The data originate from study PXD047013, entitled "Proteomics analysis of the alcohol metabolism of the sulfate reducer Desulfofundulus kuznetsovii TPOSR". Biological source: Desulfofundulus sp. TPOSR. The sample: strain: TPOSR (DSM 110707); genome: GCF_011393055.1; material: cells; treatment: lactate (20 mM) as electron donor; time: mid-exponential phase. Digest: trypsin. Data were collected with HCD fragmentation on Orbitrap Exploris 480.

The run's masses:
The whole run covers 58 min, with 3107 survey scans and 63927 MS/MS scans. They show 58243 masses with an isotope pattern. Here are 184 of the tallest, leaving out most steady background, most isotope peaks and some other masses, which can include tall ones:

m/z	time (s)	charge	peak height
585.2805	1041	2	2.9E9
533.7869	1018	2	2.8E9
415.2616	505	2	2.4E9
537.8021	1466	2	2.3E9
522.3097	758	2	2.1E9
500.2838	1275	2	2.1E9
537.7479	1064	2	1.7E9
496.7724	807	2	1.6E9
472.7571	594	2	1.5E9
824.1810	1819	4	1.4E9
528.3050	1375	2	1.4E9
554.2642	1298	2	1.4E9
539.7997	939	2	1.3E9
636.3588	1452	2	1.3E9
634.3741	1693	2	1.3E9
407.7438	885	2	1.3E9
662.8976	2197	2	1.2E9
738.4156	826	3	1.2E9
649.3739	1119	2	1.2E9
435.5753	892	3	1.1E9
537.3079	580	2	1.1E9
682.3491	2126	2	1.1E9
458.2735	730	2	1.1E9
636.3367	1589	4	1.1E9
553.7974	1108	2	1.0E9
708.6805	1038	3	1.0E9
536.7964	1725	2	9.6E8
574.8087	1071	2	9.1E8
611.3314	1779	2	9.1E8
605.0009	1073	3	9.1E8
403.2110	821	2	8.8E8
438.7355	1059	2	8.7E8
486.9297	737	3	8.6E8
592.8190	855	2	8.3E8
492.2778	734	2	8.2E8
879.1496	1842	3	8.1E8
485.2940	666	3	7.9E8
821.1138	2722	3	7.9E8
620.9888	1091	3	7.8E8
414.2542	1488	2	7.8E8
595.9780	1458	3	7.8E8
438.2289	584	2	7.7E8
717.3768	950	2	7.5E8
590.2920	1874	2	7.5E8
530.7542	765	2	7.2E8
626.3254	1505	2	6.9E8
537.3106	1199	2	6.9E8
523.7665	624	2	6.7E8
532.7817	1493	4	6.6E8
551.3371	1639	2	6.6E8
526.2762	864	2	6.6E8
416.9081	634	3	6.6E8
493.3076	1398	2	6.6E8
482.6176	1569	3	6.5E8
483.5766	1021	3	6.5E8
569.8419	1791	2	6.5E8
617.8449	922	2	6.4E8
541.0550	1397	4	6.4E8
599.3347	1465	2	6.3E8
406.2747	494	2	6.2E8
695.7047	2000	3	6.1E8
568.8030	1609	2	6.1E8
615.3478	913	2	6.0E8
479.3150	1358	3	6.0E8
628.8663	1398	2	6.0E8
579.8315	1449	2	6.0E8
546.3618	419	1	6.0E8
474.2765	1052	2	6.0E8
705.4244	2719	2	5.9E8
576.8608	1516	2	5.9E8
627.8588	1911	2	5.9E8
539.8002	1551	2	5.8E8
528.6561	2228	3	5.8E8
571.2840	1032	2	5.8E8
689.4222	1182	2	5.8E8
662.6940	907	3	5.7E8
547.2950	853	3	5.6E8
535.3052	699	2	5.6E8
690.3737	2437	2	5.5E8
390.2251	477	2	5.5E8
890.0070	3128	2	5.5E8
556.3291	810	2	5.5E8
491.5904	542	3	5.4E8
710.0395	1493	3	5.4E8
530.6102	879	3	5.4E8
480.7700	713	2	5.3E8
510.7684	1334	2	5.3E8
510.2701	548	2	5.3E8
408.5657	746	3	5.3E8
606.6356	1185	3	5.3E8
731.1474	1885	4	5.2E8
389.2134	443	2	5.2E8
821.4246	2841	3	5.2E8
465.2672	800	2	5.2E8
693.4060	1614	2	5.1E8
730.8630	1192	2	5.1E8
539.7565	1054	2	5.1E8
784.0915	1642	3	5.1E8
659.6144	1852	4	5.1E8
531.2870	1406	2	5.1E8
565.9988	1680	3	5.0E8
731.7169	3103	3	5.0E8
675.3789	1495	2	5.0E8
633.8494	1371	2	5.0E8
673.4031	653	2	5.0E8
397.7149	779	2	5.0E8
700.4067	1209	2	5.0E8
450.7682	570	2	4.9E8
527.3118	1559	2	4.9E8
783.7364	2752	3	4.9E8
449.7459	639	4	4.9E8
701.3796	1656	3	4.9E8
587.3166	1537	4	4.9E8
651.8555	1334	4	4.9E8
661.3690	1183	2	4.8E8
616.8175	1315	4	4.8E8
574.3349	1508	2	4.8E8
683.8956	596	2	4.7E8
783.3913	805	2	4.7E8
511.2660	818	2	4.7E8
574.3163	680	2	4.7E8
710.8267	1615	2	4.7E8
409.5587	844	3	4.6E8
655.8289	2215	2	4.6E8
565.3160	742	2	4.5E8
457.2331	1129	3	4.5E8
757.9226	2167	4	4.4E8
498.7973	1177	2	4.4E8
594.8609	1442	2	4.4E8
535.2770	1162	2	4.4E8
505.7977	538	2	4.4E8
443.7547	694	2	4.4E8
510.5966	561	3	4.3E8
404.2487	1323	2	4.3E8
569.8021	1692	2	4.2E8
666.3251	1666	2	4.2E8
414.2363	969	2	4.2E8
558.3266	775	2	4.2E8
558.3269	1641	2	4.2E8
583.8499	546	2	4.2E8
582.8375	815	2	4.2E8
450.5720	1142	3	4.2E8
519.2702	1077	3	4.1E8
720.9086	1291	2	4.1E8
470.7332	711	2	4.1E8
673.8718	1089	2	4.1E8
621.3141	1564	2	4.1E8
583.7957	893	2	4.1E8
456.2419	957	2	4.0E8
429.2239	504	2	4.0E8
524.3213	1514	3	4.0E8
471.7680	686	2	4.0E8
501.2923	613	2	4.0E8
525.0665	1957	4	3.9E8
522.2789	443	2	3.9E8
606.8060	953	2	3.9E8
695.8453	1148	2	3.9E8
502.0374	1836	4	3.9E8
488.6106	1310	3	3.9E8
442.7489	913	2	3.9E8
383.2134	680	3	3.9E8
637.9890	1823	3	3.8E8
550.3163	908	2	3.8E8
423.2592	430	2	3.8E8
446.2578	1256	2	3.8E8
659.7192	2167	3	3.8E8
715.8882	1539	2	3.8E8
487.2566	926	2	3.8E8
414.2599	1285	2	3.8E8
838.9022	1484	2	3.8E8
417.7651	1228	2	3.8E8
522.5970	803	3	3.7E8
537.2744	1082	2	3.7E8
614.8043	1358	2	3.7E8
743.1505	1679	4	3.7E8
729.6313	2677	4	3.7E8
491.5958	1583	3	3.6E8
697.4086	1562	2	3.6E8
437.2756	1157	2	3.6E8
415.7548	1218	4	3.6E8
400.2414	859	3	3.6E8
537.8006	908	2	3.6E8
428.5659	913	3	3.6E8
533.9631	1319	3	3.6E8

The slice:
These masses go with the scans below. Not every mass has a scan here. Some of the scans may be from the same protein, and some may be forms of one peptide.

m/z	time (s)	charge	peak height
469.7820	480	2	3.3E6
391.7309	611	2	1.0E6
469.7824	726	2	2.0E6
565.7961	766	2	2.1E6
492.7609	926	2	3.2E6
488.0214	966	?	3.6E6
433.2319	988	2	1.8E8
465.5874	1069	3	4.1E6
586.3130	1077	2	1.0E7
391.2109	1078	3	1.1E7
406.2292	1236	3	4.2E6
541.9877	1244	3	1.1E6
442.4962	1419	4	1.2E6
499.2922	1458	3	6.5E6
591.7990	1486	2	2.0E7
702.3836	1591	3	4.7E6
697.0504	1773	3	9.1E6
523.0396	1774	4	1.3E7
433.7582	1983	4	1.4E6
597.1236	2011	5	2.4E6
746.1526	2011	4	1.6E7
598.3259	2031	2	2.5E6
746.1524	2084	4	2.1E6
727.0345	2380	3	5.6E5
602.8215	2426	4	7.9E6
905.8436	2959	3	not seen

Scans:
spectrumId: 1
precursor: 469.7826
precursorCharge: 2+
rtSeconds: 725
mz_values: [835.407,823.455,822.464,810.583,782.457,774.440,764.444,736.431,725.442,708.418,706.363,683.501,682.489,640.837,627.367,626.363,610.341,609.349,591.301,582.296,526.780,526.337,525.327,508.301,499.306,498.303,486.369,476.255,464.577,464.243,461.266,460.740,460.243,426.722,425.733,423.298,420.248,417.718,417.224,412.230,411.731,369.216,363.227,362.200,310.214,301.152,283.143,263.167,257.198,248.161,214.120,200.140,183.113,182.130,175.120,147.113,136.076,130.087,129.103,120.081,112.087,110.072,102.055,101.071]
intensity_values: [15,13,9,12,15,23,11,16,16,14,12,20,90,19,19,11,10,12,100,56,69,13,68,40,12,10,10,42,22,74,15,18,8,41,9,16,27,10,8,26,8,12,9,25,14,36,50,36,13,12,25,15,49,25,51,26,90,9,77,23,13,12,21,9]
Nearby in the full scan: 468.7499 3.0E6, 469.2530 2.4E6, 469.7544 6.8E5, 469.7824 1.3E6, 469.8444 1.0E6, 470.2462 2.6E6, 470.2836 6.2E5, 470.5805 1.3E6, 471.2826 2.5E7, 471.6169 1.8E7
Proposed peptides:
* VNSLPPRR [0.95]
Ions assigned:
y1 +R: 175.120
y4 +PPR: 525.327
y4^2: 263.167
y6 +SL: 725.442
y6^2: 363.227
y7^2 +N: 420.248
b2 +VN: 214.120
b3 +S: 301.152
b7: 764.444
y4-NH3: 508.301
y6-NH3: 708.418
y7-NH3: 822.464
y7-NH3^2: 411.731
b3-H2O: 283.143
prec-NH3^2: 461.266
Imm-R-NH3: 112.087

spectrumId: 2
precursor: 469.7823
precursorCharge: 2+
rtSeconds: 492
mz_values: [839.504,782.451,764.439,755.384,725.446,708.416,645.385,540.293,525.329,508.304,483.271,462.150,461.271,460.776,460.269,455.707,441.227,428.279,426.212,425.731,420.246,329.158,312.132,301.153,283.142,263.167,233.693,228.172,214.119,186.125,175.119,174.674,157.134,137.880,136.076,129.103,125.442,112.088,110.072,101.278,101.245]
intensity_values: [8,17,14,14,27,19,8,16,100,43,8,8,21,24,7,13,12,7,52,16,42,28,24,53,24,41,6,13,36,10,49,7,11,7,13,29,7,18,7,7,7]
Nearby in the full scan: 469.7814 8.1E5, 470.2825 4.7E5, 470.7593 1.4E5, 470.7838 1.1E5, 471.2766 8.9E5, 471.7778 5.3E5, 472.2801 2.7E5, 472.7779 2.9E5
The same precursor as scan 1, but 4 min earlier. Recurring here: scan 1's b2, b3, b7, y1, y4, y4^2, y6 and y7^2.
Proposed peptides:
* VNSLPPRR [0.99]
Ions assigned:
y1 +R: 175.119
y3 +PR: 428.279
y4 +P: 525.329
y4^2: 263.167
y6 +SL: 725.446
y7^2 +N: 420.246
b2 +VN: 214.119
b3 +S: 301.153
b7: 764.439
y4-NH3: 508.304
y6-NH3: 708.416
b3-H2O: 283.142
a2: 186.125
prec-H2O^2: 460.776
prec-NH3^2: 461.271
Imm-R-NH3: 112.088

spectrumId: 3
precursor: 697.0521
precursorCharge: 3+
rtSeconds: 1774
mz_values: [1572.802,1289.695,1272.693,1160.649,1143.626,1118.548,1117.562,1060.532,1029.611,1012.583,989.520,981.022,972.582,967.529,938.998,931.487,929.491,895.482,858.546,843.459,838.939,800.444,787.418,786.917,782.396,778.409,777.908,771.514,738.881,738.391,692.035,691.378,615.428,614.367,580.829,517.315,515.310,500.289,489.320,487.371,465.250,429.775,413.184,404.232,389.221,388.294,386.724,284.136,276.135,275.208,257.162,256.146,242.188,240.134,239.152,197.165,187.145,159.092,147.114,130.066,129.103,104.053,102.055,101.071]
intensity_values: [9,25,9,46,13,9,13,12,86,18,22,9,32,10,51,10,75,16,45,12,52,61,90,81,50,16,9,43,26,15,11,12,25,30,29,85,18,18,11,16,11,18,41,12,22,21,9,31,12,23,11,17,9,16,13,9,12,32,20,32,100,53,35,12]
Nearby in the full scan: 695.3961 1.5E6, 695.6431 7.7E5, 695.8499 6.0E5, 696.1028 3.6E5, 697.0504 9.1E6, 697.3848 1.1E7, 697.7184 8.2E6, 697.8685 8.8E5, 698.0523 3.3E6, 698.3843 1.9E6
Proposed peptides:
* KQFLPWEMGNSGVQVLKK [0.75]
* another sequence or form [0.25]
Ions assigned:
y1 +K: 147.114
y2 +K: 275.208
y3 +L: 388.294
y5 +QV: 615.428
y7 +GV: 771.514
y8 +S: 858.546
y8^2: 429.775
y9 +N: 972.582
y10 +G: 1029.611
y10^2: 515.310
y11 +M: 1160.649
y11^2: 580.829
y12 +E: 1289.695
y13^2 +W: 738.391
y14^2 +P: 786.917
y15^2 +L: 843.459
y17^2 +QF: 981.022
b2 +KQ: 257.162
b3 +F: 404.232
b4 +L: 517.315
b5 +P: 614.367
b6 +W: 800.444
b7 +E: 929.491
b7^2: 465.250
b8 +M: 1060.532
b9 +G: 1117.562
y1-H2O: 129.103
y10-NH3: 1012.583
y11-NH3: 1143.626
y14-H2O^2: 777.908
y14-NH3^2: 778.409
b2-H2O: 239.152
b2-NH3: 240.134
b4-NH3: 500.289
a4: 489.320
prec-NH3^3: 691.378
internal LK: 242.188
internal QF: 276.135
internal QFL: 389.221
internal PWE: 413.184
Imm-Q: 101.071
Imm-E: 102.055
Imm-M: 104.053
Imm-W: 159.092
y14^2 13C: 787.418

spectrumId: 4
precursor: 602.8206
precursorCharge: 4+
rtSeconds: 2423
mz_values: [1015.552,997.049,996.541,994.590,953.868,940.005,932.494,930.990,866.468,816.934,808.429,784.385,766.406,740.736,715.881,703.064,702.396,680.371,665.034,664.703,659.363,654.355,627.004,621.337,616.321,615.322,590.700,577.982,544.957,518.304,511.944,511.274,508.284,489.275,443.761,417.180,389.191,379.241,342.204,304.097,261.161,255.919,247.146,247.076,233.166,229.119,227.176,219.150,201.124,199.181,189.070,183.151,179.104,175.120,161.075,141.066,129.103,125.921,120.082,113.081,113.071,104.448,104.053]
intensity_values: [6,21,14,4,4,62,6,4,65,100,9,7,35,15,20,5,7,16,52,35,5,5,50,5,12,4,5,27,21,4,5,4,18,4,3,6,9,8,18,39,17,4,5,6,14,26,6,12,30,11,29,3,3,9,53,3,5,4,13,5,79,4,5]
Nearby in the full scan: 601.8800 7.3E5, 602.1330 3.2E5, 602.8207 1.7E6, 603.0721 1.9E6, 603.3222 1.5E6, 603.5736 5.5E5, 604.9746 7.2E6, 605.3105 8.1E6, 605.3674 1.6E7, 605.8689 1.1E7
Proposed peptides:
* GMDIIFVTTAKTDEEARELLR [0.99]
Ions assigned:
y1 +R: 175.120
y6^2: 379.241
y7^2 +E: 443.761
y8 +E: 1015.552
y8^2: 508.284
y10^2 +TD: 616.321
y11^2 +K: 680.371
y12^2 +A: 715.881
y13^2 +T: 766.406
y13^3: 511.274
y14^2 +T: 816.934
y14^3: 544.957
y15^2 +V: 866.468
y15^3: 577.982
y16^2 +F: 940.005
y16^3: 627.004
y17^2 +I: 996.541
y17^3: 664.703
y18^3 +I: 702.396
y19^3 +D: 740.736
b2 +GM: 189.070
b3 +D: 304.097
b4 +I: 417.180
y14-NH3^2: 808.429
y16-H2O^2: 930.990
a2: 161.075
internal II-CO: 199.181
internal VT: 201.124
internal FV-CO: 219.150
internal II: 227.176
internal DI: 229.119
internal IF-CO: 233.166
internal MD: 247.076
internal FV: 247.146
internal IF: 261.161
internal DII: 342.204
internal DIIF: 489.275
Imm-M: 104.053
Imm-F: 120.082
y17^3 13C: 665.034
y17^2 13C: 997.049

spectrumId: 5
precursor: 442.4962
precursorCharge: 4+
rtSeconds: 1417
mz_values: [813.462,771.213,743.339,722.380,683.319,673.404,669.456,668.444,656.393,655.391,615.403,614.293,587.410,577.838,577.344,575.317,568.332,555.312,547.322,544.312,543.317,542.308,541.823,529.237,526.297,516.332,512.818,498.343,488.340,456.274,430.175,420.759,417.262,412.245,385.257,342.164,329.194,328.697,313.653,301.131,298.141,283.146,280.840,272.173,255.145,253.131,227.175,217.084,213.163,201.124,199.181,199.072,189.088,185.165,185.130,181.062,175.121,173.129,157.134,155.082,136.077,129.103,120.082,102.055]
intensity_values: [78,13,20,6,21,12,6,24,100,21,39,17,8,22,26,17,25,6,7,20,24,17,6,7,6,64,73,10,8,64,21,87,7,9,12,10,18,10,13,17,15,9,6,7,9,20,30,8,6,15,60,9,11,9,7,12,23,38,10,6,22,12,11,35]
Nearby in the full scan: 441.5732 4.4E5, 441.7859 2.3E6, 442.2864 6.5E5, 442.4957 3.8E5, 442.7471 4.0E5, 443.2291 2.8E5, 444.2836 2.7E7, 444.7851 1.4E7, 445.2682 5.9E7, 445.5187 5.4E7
Proposed peptides:
* YHELAELAPRDVVVR [0.99]
Ions assigned:
y1 +R: 175.121
y7^2: 420.759
y7^3: 280.840
y8^2 +A: 456.274
y9^2 +L: 512.818
y10^2 +E: 577.344
b2 +YH: 301.131
b3 +E: 430.175
b5 +LA: 614.293
b6 +E: 743.339
y7-NH3^2: 412.245
y10-H2O^2: 568.332
Imm-E: 102.055
Imm-Y: 136.077

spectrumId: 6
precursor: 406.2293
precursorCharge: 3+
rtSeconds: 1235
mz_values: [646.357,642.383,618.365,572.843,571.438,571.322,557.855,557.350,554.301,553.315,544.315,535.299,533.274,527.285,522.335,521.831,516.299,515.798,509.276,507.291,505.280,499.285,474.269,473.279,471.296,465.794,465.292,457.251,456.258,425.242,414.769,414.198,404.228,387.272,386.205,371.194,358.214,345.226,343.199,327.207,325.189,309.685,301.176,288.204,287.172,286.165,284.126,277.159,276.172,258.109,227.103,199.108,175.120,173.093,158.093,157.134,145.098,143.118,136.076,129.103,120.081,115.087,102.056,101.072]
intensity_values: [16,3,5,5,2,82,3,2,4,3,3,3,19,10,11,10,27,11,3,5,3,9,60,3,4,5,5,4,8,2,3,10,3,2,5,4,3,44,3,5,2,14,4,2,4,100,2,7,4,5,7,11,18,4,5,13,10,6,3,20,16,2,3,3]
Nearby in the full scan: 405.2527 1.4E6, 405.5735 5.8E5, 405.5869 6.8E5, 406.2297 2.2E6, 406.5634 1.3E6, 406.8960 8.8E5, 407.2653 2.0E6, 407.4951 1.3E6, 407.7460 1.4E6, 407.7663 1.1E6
Proposed peptides:
* FKEAGLPEGLR [0.99]
Ions assigned:
y1 +R: 175.120
y2 +L: 288.204
y3 +G: 345.226
y4 +E: 474.269
y5 +P: 571.322
y5^2: 286.165
b2 +FK: 276.172
b5 +EAG: 533.274
b6 +L: 646.357
y1-NH3: 158.093
y4-H2O: 456.258
y5-H2O: 553.315
y5-NH3: 554.301
y5-H2O^2: 277.159
a5: 505.280
a6: 618.365
internal PE-CO: 199.108
internal PE: 227.103
internal EAG: 258.109
internal PEG: 284.126
internal EAGL: 371.194
internal KEAG: 386.205
Imm-E: 102.056
Imm-F: 120.081

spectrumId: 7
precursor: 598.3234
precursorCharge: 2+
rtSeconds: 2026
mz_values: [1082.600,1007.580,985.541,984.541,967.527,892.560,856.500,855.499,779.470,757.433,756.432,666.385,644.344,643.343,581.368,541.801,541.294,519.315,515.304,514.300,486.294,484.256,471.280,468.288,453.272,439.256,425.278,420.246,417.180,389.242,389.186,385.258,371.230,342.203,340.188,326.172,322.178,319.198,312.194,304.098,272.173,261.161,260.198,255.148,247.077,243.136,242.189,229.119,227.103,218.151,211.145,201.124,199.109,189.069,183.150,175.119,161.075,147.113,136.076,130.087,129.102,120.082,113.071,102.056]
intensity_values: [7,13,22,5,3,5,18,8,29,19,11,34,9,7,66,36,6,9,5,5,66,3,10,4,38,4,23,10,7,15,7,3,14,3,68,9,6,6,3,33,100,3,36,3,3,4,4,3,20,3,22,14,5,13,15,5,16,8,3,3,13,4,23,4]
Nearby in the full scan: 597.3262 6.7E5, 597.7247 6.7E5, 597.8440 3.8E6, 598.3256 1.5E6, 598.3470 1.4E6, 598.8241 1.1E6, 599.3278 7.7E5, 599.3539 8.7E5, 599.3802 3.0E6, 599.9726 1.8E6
Against scan 4, the neutral mass is about 1212.62 Da lighter. Recurring here: that scan's b2, b3 and b4.
Proposed peptides:
* GMDIIFVTTAK [0.99]
Ions assigned:
y1 +K: 147.113
y2 +A: 218.151
y3 +T: 319.198
y4 +T: 420.246
y5 +V: 519.315
y6 +F: 666.385
y7 +I: 779.470
y8 +I: 892.560
y9 +D: 1007.580
b2 +GM: 189.069
b3 +D: 304.098
b4 +I: 417.180
y1-H2O: 129.102
y1-NH3: 130.087
y2-NH3: 201.124
a2: 161.075
a4: 389.186
internal DII: 342.203
Imm-F: 120.082
Probably mixed in: LPEVLEELPR (2+), giving y1 175.119, b2 211.145, y2 272.173, b3 340.188, y3 385.258, b4 439.256, y4 514.300, y5 643.343, y6 756.432, y7 855.499, y8 984.541

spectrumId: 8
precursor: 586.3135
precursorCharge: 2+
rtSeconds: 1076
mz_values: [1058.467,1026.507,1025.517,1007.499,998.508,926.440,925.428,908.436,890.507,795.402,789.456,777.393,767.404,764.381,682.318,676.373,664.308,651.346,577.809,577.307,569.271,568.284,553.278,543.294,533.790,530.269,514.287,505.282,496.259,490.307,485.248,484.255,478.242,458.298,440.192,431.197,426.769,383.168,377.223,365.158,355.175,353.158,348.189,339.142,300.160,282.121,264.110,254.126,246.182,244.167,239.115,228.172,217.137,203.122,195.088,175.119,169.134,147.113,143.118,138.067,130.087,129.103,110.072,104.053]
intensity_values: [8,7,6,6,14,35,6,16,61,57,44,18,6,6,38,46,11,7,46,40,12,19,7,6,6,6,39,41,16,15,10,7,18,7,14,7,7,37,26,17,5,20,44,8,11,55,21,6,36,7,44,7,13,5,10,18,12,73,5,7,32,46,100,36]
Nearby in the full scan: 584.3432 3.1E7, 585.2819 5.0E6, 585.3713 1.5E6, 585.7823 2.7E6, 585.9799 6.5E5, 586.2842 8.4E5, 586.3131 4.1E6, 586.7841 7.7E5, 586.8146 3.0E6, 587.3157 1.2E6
Proposed peptides:
* TGHTVGEIMVK [0.98]
Ions assigned:
y1 +K: 147.113
y2 +V: 246.182
y3 +M: 377.223
y4 +I: 490.307
y6 +GE: 676.373
b5: 496.259
b6 +G: 553.278
b7 +E: 682.318
b8 +I: 795.402
b9 +M: 926.440
b10 +V: 1025.517
y1-H2O: 129.103
y1-NH3: 130.087
y2-H2O: 228.172
b5-H2O: 478.242
b7-H2O: 664.308
b8-H2O: 777.393
b9-H2O: 908.436
b10-H2O: 1007.499
a8: 767.404
prec-H2O^2: 577.307
internal GH: 195.088
internal HT: 239.115
internal GEIM: 431.197
Imm-M: 104.053
Imm-H: 110.072
prec-H2O^2 13C: 577.809

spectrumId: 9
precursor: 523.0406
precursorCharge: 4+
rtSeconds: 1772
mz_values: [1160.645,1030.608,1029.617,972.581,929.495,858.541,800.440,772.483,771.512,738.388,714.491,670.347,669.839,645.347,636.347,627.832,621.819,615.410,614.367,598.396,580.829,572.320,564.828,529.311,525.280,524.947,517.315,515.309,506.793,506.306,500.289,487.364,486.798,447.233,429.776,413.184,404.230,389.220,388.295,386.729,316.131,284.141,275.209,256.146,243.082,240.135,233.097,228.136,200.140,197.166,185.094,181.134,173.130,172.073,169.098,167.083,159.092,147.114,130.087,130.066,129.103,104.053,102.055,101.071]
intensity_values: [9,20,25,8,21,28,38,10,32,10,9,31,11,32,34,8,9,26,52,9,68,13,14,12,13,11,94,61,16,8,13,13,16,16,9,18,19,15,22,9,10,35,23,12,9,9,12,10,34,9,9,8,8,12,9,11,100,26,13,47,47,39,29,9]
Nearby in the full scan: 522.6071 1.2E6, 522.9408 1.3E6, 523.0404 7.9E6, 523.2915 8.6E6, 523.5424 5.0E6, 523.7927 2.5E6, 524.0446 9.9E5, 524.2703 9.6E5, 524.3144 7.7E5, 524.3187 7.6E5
Proposed peptides:
* KQFLPWEMGNSGVQVLKK [0.75]
* another sequence or form [0.25]
Ions assigned:
y1 +K: 147.114
y2 +K: 275.209
y3 +L: 388.295
y4 +V: 487.364
y5 +Q: 615.410
y6 +V: 714.491
y7 +G: 771.512
y8 +S: 858.541
y8^2: 429.776
y9 +N: 972.581
y9^2: 486.798
y10 +G: 1029.617
y10^2: 515.309
y11 +M: 1160.645
y11^2: 580.829
y12^2 +E: 645.347
y13^2 +W: 738.388
y14^3 +P: 524.947
b3 +KQF: 404.230
b4 +L: 517.315
b5 +P: 614.367
b6 +W: 800.440
b7 +E: 929.495
y1-H2O: 129.103
y1-NH3: 130.087
y5-NH3: 598.396
y10-H2O^2: 506.306
y10-NH3^2: 506.793
y11-NH3^2: 572.320
y12-H2O^2: 636.347
b2-NH3: 240.135
b4-NH3: 500.289
internal GN: 172.073
internal VQ-CO: 200.140
internal VQ: 228.136
internal PW-CO: 256.146
internal PW: 284.141
internal WE: 316.131
internal QFL: 389.220
internal PWE: 413.184
Imm-Q: 101.071
Imm-E: 102.055
Imm-M: 104.053
Imm-W: 159.092
y14^3 13C: 525.280

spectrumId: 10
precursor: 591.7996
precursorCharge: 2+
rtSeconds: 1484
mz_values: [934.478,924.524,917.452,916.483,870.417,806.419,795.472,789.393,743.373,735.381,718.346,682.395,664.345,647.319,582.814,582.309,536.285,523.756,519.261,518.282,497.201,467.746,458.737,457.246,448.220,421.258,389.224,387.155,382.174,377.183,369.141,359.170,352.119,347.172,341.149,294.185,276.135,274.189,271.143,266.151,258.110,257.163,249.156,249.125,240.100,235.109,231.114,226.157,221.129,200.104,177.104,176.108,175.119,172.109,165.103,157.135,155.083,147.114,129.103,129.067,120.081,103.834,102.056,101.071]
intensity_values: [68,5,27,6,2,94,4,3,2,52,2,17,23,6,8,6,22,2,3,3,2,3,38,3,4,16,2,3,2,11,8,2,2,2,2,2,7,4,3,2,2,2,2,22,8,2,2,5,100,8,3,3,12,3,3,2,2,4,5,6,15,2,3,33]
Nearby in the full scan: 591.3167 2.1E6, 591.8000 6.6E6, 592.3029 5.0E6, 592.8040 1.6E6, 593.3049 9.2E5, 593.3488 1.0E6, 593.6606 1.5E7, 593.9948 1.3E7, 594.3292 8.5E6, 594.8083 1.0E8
Proposed peptides:
* TFQAAQDFVR [0.99]
Ions assigned:
y1 +R: 175.119
y2 +V: 274.189
y3 +F: 421.258
y4 +D: 536.285
y5 +Q: 664.345
y6 +A: 735.381
y7 +A: 806.419
y8 +Q: 934.478
y8^2: 467.746
b2 +TF: 249.125
b3 +Q: 377.183
b4 +A: 448.220
b5 +A: 519.261
b6 +Q: 647.319
y2-NH3: 257.163
y7-NH3: 789.393
y8-NH3: 917.452
y8-H2O^2: 458.737
b2-H2O: 231.114
b3-H2O: 359.170
a2: 221.129
internal QA-CO: 172.109
internal QA: 200.104
internal QAA: 271.143
internal FQ: 276.135
internal FQA: 347.172
Imm-Q: 101.071
Imm-F: 120.081

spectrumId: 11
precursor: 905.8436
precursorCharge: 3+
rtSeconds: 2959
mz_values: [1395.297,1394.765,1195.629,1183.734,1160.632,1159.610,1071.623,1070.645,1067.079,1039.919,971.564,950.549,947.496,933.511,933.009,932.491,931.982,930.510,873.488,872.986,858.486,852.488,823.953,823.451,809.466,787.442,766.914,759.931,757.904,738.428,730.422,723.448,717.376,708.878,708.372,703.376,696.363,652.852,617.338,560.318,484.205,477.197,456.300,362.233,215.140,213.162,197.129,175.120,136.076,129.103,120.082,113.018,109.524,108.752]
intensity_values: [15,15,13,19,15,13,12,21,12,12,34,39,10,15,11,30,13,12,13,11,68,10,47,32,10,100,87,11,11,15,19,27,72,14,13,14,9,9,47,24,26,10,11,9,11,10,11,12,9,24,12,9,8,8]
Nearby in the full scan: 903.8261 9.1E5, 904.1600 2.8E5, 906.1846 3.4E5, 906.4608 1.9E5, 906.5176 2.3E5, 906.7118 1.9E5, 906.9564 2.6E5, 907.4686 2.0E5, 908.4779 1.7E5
Proposed peptides:
* QGDGLRPLLPGEAQ(+0.98)VIVLAGLGGNTIR [0.85]
* another sequence or form [0.15]
Ions assigned:
y1 +R: 175.120
y5: 560.318
y6 +G: 617.338
y7 +L: 730.422
y8 +G: 787.442
y9 +A: 858.486
y10 +L: 971.564
y11 +V: 1070.645
y12 +I: 1183.734
b9: 950.549
b13^2: 652.852
b14^2 +Q(+0.98): 717.376
b15^2 +V: 766.914
b16^2 +I: 823.451
b17^2 +V: 872.986
b9-NH3: 933.511
b14-H2O^2: 708.372
b15-H2O^2: 757.904
internal TI-H2O: 197.129
internal VI: 213.162
internal TI: 215.140
internal PGEAQ(+0.98): 484.205
b14-H2O^2 13C: 708.878
b16^2 13C: 823.953
b17^2 13C: 873.488

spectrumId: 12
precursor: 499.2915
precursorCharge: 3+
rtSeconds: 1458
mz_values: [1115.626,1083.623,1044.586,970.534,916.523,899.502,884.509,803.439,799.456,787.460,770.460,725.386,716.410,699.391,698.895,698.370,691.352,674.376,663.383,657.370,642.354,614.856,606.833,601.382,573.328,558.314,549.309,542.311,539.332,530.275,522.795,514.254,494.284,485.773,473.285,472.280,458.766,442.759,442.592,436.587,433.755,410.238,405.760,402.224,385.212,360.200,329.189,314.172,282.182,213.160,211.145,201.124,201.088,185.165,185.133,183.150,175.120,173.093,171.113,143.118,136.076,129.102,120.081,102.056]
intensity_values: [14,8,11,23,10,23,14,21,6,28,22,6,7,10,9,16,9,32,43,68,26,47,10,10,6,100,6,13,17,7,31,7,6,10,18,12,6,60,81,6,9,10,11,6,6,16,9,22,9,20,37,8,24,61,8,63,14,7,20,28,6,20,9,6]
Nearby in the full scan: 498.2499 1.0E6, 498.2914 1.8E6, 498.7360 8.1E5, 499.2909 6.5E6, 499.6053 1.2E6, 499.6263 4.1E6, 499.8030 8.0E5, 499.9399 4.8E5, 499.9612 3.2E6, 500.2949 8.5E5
Proposed peptides: no reliable match

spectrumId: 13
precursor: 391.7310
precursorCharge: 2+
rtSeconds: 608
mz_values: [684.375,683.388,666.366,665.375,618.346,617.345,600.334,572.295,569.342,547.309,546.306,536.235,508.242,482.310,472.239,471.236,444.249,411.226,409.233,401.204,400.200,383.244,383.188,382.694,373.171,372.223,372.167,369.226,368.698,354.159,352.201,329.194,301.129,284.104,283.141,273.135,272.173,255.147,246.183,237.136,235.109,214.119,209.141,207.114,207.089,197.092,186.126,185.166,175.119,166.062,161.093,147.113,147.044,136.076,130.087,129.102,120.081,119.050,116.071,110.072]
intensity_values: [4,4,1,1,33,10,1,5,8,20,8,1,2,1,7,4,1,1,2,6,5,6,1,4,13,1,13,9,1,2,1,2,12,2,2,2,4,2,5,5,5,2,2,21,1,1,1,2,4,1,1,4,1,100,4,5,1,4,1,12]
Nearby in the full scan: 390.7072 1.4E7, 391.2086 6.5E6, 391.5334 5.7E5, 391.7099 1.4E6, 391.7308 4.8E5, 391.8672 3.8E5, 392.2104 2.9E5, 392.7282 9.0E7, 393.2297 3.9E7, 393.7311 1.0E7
Relative to scan 2, the neutral mass is about 156.10 Da lighter. The peaks in common include scan 2's b2 and y1. Moved by the same mass: that scan's y3 to 272.173 (y2 here), y4 to 369.226 (y3 here), y6 to 569.342 (y5 here).
Proposed peptides:
* VNSLPPR [0.90]
Ions assigned:
y1 +R: 175.119
y2 +P: 272.173
y3 +P: 369.226
y4 +L: 482.310
y5 +S: 569.342
y6 +N: 683.388
b2 +VN: 214.119
y2-NH3: 255.147
y3-NH3: 352.201
y6-H2O: 665.375
y6-NH3: 666.366
b2-NH3: 197.092
b3-H2O: 283.141
a2: 186.126

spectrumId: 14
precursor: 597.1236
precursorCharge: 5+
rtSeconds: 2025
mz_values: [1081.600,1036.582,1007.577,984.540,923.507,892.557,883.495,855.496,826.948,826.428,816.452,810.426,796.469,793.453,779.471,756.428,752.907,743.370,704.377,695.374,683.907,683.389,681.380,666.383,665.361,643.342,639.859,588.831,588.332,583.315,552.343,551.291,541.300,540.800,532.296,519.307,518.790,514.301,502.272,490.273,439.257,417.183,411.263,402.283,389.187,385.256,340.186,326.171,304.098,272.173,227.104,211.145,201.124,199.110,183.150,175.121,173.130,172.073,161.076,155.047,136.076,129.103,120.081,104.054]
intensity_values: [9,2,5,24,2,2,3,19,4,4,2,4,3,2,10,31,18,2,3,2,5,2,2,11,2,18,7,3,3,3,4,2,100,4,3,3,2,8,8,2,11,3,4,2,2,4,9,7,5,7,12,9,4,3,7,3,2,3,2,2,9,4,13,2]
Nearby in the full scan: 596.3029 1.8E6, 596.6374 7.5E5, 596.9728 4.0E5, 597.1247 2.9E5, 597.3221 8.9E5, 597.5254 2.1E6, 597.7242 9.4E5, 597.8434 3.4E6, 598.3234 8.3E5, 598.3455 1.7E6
Proposed peptides:
* GNYSLGVREQLIFPEIEYDKIDKVR [0.90]
Ions assigned:
y1 +R: 175.121
y3 +KV: 402.283
y8: 1036.582
y8^2: 518.790
y9^2 +E: 583.315
y10^2 +I: 639.859
y11^2 +E: 704.377
y12^2 +P: 752.907
y12^3: 502.272
y13^2 +F: 826.428
y13^3: 551.291
y20^3: 816.452
b2 +GN: 172.073
y3-NH3: 385.256
y7-H2O: 855.496
y11-H2O^2: 695.374
b2-NH3: 155.047
Imm-F: 120.081
Imm-Y: 136.076
Probably mixed in: LPEVLEELPR (2+), giving b2 211.145, y2 272.173, b3 340.186, b4 439.257, y4 514.301, b5 552.343, y5 643.342, b6 681.380, y6 756.428, b7 810.426, b8 923.507, y8 984.540

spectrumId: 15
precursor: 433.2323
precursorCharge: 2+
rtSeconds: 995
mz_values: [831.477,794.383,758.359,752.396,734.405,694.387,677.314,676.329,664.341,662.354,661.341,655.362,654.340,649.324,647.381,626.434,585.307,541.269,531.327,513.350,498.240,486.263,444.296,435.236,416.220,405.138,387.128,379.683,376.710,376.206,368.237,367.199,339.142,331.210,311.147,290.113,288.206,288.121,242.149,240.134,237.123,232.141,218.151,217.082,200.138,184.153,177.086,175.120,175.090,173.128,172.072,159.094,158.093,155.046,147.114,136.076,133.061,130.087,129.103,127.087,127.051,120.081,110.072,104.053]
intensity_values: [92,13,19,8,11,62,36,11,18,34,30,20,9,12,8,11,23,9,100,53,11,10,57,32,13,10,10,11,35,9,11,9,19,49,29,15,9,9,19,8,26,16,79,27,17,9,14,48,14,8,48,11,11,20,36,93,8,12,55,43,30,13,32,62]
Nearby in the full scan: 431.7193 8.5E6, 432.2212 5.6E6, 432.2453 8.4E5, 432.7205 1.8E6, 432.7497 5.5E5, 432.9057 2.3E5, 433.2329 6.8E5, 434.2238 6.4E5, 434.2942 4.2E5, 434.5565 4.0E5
Proposed peptides:
* GNYSLGVR [0.98]
Ions assigned:
y1 +R: 175.120
y3 +GV: 331.210
y4 +L: 444.296
y5 +S: 531.327
y6 +Y: 694.387
b2 +GN: 172.072
y1-NH3: 158.093
b2-NH3: 155.046
b4-NH3: 405.138
Imm-Y: 136.076

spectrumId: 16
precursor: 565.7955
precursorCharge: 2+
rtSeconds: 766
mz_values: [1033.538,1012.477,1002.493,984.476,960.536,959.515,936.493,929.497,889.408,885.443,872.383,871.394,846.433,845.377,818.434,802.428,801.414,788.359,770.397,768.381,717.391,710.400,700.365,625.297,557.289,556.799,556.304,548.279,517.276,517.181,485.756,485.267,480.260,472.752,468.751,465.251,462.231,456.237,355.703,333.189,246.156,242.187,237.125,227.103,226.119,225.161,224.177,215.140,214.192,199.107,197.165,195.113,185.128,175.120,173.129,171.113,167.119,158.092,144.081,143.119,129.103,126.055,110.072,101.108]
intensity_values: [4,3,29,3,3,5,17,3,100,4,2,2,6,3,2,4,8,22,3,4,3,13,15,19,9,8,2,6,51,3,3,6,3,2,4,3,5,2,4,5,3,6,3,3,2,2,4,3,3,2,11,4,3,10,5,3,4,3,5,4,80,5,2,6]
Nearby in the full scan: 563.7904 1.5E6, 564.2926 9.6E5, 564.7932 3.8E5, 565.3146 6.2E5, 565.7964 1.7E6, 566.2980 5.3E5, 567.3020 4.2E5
Proposed peptides:
* KITYYESAR [0.90]
Ions assigned:
y1 +R: 175.120
y2 +A: 246.156
y3 +S: 333.189
y4 +E: 462.231
y5 +Y: 625.297
y6 +Y: 788.359
y7 +T: 889.408
y8 +I: 1002.493
b2 +KI: 242.187
b7: 885.443
y1-NH3: 158.092
y7-H2O: 871.394
y7-NH3: 872.383
y8-H2O: 984.476
b2-H2O: 224.177
b2-NH3: 225.161
a1: 101.108
a2: 214.192
prec-NH3^2: 557.289
internal IT: 215.140

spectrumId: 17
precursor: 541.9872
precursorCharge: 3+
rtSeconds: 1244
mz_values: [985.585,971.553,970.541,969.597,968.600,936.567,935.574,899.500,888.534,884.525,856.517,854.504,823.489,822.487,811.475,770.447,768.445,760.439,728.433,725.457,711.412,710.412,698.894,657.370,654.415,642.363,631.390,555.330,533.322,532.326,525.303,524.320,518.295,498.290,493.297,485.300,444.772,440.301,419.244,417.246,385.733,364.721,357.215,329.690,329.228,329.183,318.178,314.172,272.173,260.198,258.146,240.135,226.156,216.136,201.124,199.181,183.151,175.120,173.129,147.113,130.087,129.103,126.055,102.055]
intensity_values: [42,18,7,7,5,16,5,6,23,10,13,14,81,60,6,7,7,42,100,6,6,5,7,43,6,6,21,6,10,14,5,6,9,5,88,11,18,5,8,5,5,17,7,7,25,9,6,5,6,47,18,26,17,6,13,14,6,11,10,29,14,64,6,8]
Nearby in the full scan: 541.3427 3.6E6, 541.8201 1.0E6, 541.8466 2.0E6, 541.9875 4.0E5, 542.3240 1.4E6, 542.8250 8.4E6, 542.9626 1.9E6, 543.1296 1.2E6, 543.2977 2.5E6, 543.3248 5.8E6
Proposed peptides: unidentified

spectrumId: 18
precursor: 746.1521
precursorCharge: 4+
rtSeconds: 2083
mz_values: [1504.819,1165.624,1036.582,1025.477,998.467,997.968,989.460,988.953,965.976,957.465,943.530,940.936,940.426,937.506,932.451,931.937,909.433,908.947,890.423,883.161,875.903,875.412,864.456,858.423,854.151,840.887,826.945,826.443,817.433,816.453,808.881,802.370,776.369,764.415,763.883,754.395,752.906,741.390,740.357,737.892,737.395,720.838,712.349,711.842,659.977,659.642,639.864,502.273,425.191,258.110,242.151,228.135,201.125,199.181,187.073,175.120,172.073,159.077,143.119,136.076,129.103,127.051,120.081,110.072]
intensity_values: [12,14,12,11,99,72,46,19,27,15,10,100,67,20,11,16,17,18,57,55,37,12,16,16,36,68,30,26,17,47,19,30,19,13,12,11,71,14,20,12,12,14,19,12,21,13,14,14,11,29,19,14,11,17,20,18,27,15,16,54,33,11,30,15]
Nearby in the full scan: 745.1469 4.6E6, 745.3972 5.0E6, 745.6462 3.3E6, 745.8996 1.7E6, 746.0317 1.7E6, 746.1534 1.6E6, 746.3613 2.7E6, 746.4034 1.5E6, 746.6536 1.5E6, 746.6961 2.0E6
The same neutral mass as scan 14, at another charge. The peaks in common include scan 14's b2, y1, y8, y10^2, y12^2, y12^3, y13^2 and y20^3.
Proposed peptides:
* GNYSLGVREQLIFPEIEYDKIDKVR [0.90]
Ions assigned:
y1 +R: 175.120
y8: 1036.582
y9 +E: 1165.624
y10^2 +I: 639.864
y12 +PE: 1504.819
y12^2: 752.906
y12^3: 502.273
y13^2 +F: 826.443
y18^3: 764.415
y20^3 +GV: 816.453
y21^3 +L: 854.151
y22^3 +S: 883.161
y23^3 +Y: 937.506
b2 +GN: 172.073
y13-H2O^2: 817.433
Imm-F: 120.081
Imm-Y: 136.076
y13^2 13C: 826.945

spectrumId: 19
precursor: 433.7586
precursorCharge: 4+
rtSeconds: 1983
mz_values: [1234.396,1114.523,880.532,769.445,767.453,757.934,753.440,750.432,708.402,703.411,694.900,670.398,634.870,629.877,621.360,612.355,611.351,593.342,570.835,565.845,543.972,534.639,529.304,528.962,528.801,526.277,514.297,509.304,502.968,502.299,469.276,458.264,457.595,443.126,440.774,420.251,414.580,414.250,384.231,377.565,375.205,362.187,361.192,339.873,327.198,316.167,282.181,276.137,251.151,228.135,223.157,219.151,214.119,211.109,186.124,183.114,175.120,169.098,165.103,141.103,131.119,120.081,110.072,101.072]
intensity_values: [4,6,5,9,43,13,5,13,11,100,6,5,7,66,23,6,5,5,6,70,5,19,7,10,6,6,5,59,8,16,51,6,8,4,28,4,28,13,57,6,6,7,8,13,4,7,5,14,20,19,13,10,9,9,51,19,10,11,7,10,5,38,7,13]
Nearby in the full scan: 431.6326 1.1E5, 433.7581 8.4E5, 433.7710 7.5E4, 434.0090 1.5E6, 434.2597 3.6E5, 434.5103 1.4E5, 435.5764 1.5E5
Proposed peptides:
* LNVFQIHLPPLRER [0.99]
Ions assigned:
y1 +R: 175.120
y5: 670.398
y6 +P: 767.453
y6^2: 384.231
y7 +L: 880.532
y7^2: 440.774
y8^2 +H: 509.304
y8^3: 339.873
y9^2 +I: 565.845
y9^3: 377.565
y10^2 +Q: 629.877
y10^3: 420.251
y11^2 +F: 703.411
y11^3: 469.276
y12^3 +V: 502.299
b2 +LN: 228.135
y6-NH3: 750.432
y10-NH3^2: 621.360
y11-NH3^2: 694.900
b2-NH3: 211.109
internal NV-CO: 186.124
internal NV: 214.119
internal IH-CO: 223.157
internal IH: 251.151
internal FQ: 276.137
internal VFQ: 375.205
internal FQIH: 526.277
internal PPLRE: 593.342
Imm-Q: 101.072
Imm-H: 110.072
Imm-F: 120.081

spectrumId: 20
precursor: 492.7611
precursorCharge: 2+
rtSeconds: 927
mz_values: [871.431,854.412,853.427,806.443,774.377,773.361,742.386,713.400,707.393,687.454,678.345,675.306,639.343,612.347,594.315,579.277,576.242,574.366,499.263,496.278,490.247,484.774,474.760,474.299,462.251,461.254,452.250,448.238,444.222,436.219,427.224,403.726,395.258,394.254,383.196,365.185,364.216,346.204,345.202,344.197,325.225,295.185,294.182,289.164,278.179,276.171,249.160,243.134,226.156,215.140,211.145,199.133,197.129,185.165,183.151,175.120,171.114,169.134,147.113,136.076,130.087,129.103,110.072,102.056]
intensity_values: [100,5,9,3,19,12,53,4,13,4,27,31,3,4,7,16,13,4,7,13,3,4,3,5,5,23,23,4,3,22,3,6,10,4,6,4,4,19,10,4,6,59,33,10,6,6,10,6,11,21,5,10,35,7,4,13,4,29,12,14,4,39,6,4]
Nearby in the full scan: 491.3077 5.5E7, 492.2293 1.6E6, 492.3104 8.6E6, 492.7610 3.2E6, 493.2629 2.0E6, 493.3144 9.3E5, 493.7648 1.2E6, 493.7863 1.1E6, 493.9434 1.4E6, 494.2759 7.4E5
Proposed peptides:
* IPVVDGDNR [0.99]
Ions assigned:
y1 +R: 175.120
y2 +N: 289.164
y5 +DGD: 576.242
y6 +V: 675.306
y7 +V: 774.377
y8 +P: 871.431
y8^2: 436.219
b2 +IP: 211.145
y8-H2O: 853.427
y8-NH3: 854.412
b7-H2O: 678.345
a2: 183.151

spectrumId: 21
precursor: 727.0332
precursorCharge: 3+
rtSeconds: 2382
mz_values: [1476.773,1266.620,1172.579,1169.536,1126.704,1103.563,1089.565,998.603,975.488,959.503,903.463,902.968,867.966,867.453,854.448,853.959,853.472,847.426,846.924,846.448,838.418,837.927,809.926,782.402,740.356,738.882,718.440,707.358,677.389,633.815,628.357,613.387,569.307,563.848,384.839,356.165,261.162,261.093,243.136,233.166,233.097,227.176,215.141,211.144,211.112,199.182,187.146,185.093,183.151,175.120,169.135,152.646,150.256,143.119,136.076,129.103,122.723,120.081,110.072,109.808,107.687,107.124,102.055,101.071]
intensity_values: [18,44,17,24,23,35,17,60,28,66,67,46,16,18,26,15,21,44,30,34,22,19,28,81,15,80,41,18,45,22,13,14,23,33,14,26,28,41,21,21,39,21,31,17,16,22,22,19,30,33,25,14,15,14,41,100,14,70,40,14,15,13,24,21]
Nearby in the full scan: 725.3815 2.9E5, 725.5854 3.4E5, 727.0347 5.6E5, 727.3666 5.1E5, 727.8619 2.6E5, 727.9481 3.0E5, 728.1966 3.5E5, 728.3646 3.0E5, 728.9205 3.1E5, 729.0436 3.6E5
Proposed peptides:
* EMILESPIYQEWVKEER [0.99]
Ions assigned:
y1 +R: 175.120
y6: 846.448
y7 +E: 975.488
y8 +Q: 1103.563
y9 +Y: 1266.620
y9^2: 633.815
y11 +PI: 1476.773
y11^2: 738.882
y12^2 +S: 782.402
y13^2 +E: 846.924
y14^2 +L: 903.463
b2 +EM: 261.093
y13-H2O^2: 837.927
y13-NH3^2: 838.418
b3-H2O: 356.165
a1: 102.055
a2: 233.097
Imm-Q: 101.071
Imm-Y: 136.076
y13^2 13C: 847.426

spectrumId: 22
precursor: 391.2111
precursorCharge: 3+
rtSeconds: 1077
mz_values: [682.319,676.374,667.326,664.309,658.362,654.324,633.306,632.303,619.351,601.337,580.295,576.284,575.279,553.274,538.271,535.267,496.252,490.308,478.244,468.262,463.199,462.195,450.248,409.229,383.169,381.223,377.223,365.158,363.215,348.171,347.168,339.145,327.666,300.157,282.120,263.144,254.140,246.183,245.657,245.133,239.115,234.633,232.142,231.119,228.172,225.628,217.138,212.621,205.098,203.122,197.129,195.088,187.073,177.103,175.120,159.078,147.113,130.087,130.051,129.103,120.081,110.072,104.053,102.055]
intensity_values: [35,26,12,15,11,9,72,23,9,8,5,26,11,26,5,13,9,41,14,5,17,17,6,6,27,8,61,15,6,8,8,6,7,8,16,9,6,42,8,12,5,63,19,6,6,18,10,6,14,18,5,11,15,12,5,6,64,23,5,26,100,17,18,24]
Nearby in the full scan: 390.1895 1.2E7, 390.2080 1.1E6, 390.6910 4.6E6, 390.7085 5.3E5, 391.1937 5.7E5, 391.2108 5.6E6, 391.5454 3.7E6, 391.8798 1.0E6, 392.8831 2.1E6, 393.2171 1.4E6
The same neutral mass as scan 8, at another charge and at about the same time. The peaks in common include that scan's b5, b6, b7, y1, y2, y3, y4 and y6.
Proposed peptides:
* TGHTVGEIMVK [0.99]
Ions assigned:
y1 +K: 147.113
y2 +V: 246.183
y3 +M: 377.223
y4 +I: 490.308
y4^2: 245.657
y5 +E: 619.351
y6 +G: 676.374
b2 +TG: 159.078
b5 +HTV: 496.252
b6 +G: 553.274
b7 +E: 682.319
y1-H2O: 129.103
y1-NH3: 130.087
y2-H2O: 228.172
y5-H2O: 601.337
y6-H2O: 658.362
b5-H2O: 478.244
b6-H2O: 535.267
b7-H2O: 664.309
a5: 468.262
a7: 654.324
internal GEI: 300.157
Imm-E: 102.055
Imm-M: 104.053
Imm-H: 110.072
Probably mixed in: FGLDDGR (2+), giving y1 175.120, b2 205.098, y2 232.142, y3 347.168, y4 462.195, y5 575.279, y6 632.303

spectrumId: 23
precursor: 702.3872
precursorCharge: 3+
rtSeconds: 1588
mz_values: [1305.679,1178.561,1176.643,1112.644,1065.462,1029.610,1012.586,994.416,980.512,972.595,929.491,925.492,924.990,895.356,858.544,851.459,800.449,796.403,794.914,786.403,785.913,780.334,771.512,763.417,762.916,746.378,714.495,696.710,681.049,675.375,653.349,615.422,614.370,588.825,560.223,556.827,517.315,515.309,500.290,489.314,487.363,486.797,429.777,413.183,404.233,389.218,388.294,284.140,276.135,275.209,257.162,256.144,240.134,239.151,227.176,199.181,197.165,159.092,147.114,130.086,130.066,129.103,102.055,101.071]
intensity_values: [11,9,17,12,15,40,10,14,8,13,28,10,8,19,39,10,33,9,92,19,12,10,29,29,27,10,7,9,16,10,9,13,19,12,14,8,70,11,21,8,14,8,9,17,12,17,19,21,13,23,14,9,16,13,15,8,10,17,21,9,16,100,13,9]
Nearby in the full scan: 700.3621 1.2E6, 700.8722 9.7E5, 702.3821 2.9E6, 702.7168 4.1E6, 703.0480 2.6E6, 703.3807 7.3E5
Proposed peptides:
* KQFLPWEM(+15.99)GNSGVQVLKK [0.75]
* another sequence or form [0.25]
Ions assigned:
y1 +K: 147.114
y2 +K: 275.209
y3 +L: 388.294
y4 +V: 487.363
y5 +Q: 615.422
y6 +V: 714.495
y7 +G: 771.512
y8 +S: 858.544
y8^2: 429.777
y9 +N: 972.595
y9^2: 486.797
y10 +G: 1029.610
y10^2: 515.309
y11 +M(+15.99): 1176.643
y11^2: 588.825
y12 +E: 1305.679
y12^2: 653.349
y14^2 +PW: 794.914
y15^2 +L: 851.459
y16^2 +F: 924.990
b2 +KQ: 257.162
b3 +F: 404.233
b4 +L: 517.315
b5 +P: 614.370
b6 +W: 800.449
b7 +E: 929.491
y1-H2O: 129.103
y1-NH3: 130.086
y10-NH3: 1012.586
y11-CH4SO: 1112.644
y11-CH4SO^2: 556.827
y14-CH4SO^2: 762.916
y14-H2O^2: 785.913
y14-NH3^2: 786.403
y17-NH3^2: 980.512
b2-H2O: 239.151
b2-NH3: 240.134
b4-NH3: 500.290
prec-CH4SO^3: 681.049
prec-NH3^3: 696.710
internal PW-CO: 256.144
internal QF: 276.135
internal PW: 284.140
internal QFL: 389.218
internal PWE: 413.183
internal PWEM(+15.99): 560.223
Imm-Q: 101.071
Imm-E: 102.055
Imm-W: 159.092
y14-CH4SO^2 13C: 763.417
y16^2 13C: 925.492

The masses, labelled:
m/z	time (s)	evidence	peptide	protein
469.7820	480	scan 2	VNSLPPRR	L-aspartate oxidase (A0A1M6DZP8)
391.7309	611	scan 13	VNSLPPR	L-aspartate oxidase (A0A1M6DZP8)
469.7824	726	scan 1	VNSLPPRR	L-aspartate oxidase (A0A1M6DZP8)
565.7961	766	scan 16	KITYYESAR	Replicative DNA helicase loader DnaI (A0A1M6DKZ2)
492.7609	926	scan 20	IPVVDGDNR	CBS domain-containing protein (A0A6N7IVI6)
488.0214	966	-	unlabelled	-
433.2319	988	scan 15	GNYSLGVR	rplE
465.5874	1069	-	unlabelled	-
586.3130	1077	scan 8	TGHTVGEIMVK	CBS domain-containing protein (A0A6N7IVI6)
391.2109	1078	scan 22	TGHTVGEIMVK	CBS domain-containing protein (A0A6N7IVI6)
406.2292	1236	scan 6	FKEAGLPEGLR	Replicative DNA helicase loader DnaI (A0A1M6DKZ2)
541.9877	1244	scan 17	unlabelled	-
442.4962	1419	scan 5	YHELAELAPRDVVVR	L-aspartate oxidase (A0A1M6DZP8)
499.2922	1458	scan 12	unlabelled	-
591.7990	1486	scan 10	TFQAAQDFVR	Replicative DNA helicase loader DnaI (A0A1M6DKZ2)
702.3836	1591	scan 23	KQFLPWEM(+15.99)GNSGVQVLKK (uncertain)	-
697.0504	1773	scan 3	KQFLPWEMGNSGVQVLKK (uncertain)	-
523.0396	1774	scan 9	KQFLPWEMGNSGVQVLKK (uncertain)	-
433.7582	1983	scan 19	LNVFQIHLPPLRER	Stage 0 sporulation protein A homolog (A0A1M6B257)
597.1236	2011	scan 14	GNYSLGVREQLIFPEIEYDKIDKVR	rplE
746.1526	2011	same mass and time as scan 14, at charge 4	GNYSLGVREQLIFPEIEYDKIDKVR	rplE
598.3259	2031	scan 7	GMDIIFVTTAK	rplE
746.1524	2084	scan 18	GNYSLGVREQLIFPEIEYDKIDKVR	rplE
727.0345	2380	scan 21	EMILESPIYQEWVKEER	Uncharacterized protein (A0A6N7IUC6)
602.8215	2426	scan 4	GMDIIFVTTAKTDEEARELLR	rplE
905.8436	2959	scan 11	QGDGLRPLLPGEAQ(+0.98)VIVLAGLGGNTIR	tRNA (Adenine22-N1)-methyltransferase (A0A1M6M861)

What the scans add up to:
- Scans 1, 2, 5 and 13: 3 peptides of L-aspartate oxidase (SAMN02745219_01075, A0A1M6DZP8, Desulfofundulus thermosubterraneus). These scans cover residues 281-295 and 406-413 of its 526 residues.
- Scans 4, 7, 14, 15 and 18: 4 peptides of Large ribosomal subunit protein uL5 (rplE, A0A1M6G908, Desulfofundulus thermosubterraneus). These scans cover residues 126-171 of its 180 residues.
- Scans 6, 10 and 16: 3 peptides of Replicative DNA helicase loader DnaI (SAMN02745219_00958, A0A1M6DKZ2, Desulfofundulus thermosubterraneus). These scans cover residues 34-44, 66-74 and 76-85 of its 247 residues.
- Scans 8, 20 and 22: 2 peptides of CBS domain-containing protein (GFC01_14550, A0A6N7IVI6, Desulfofundulus thermobenzoicus). These scans cover residues 142-152 and 178-186 of its 201 residues.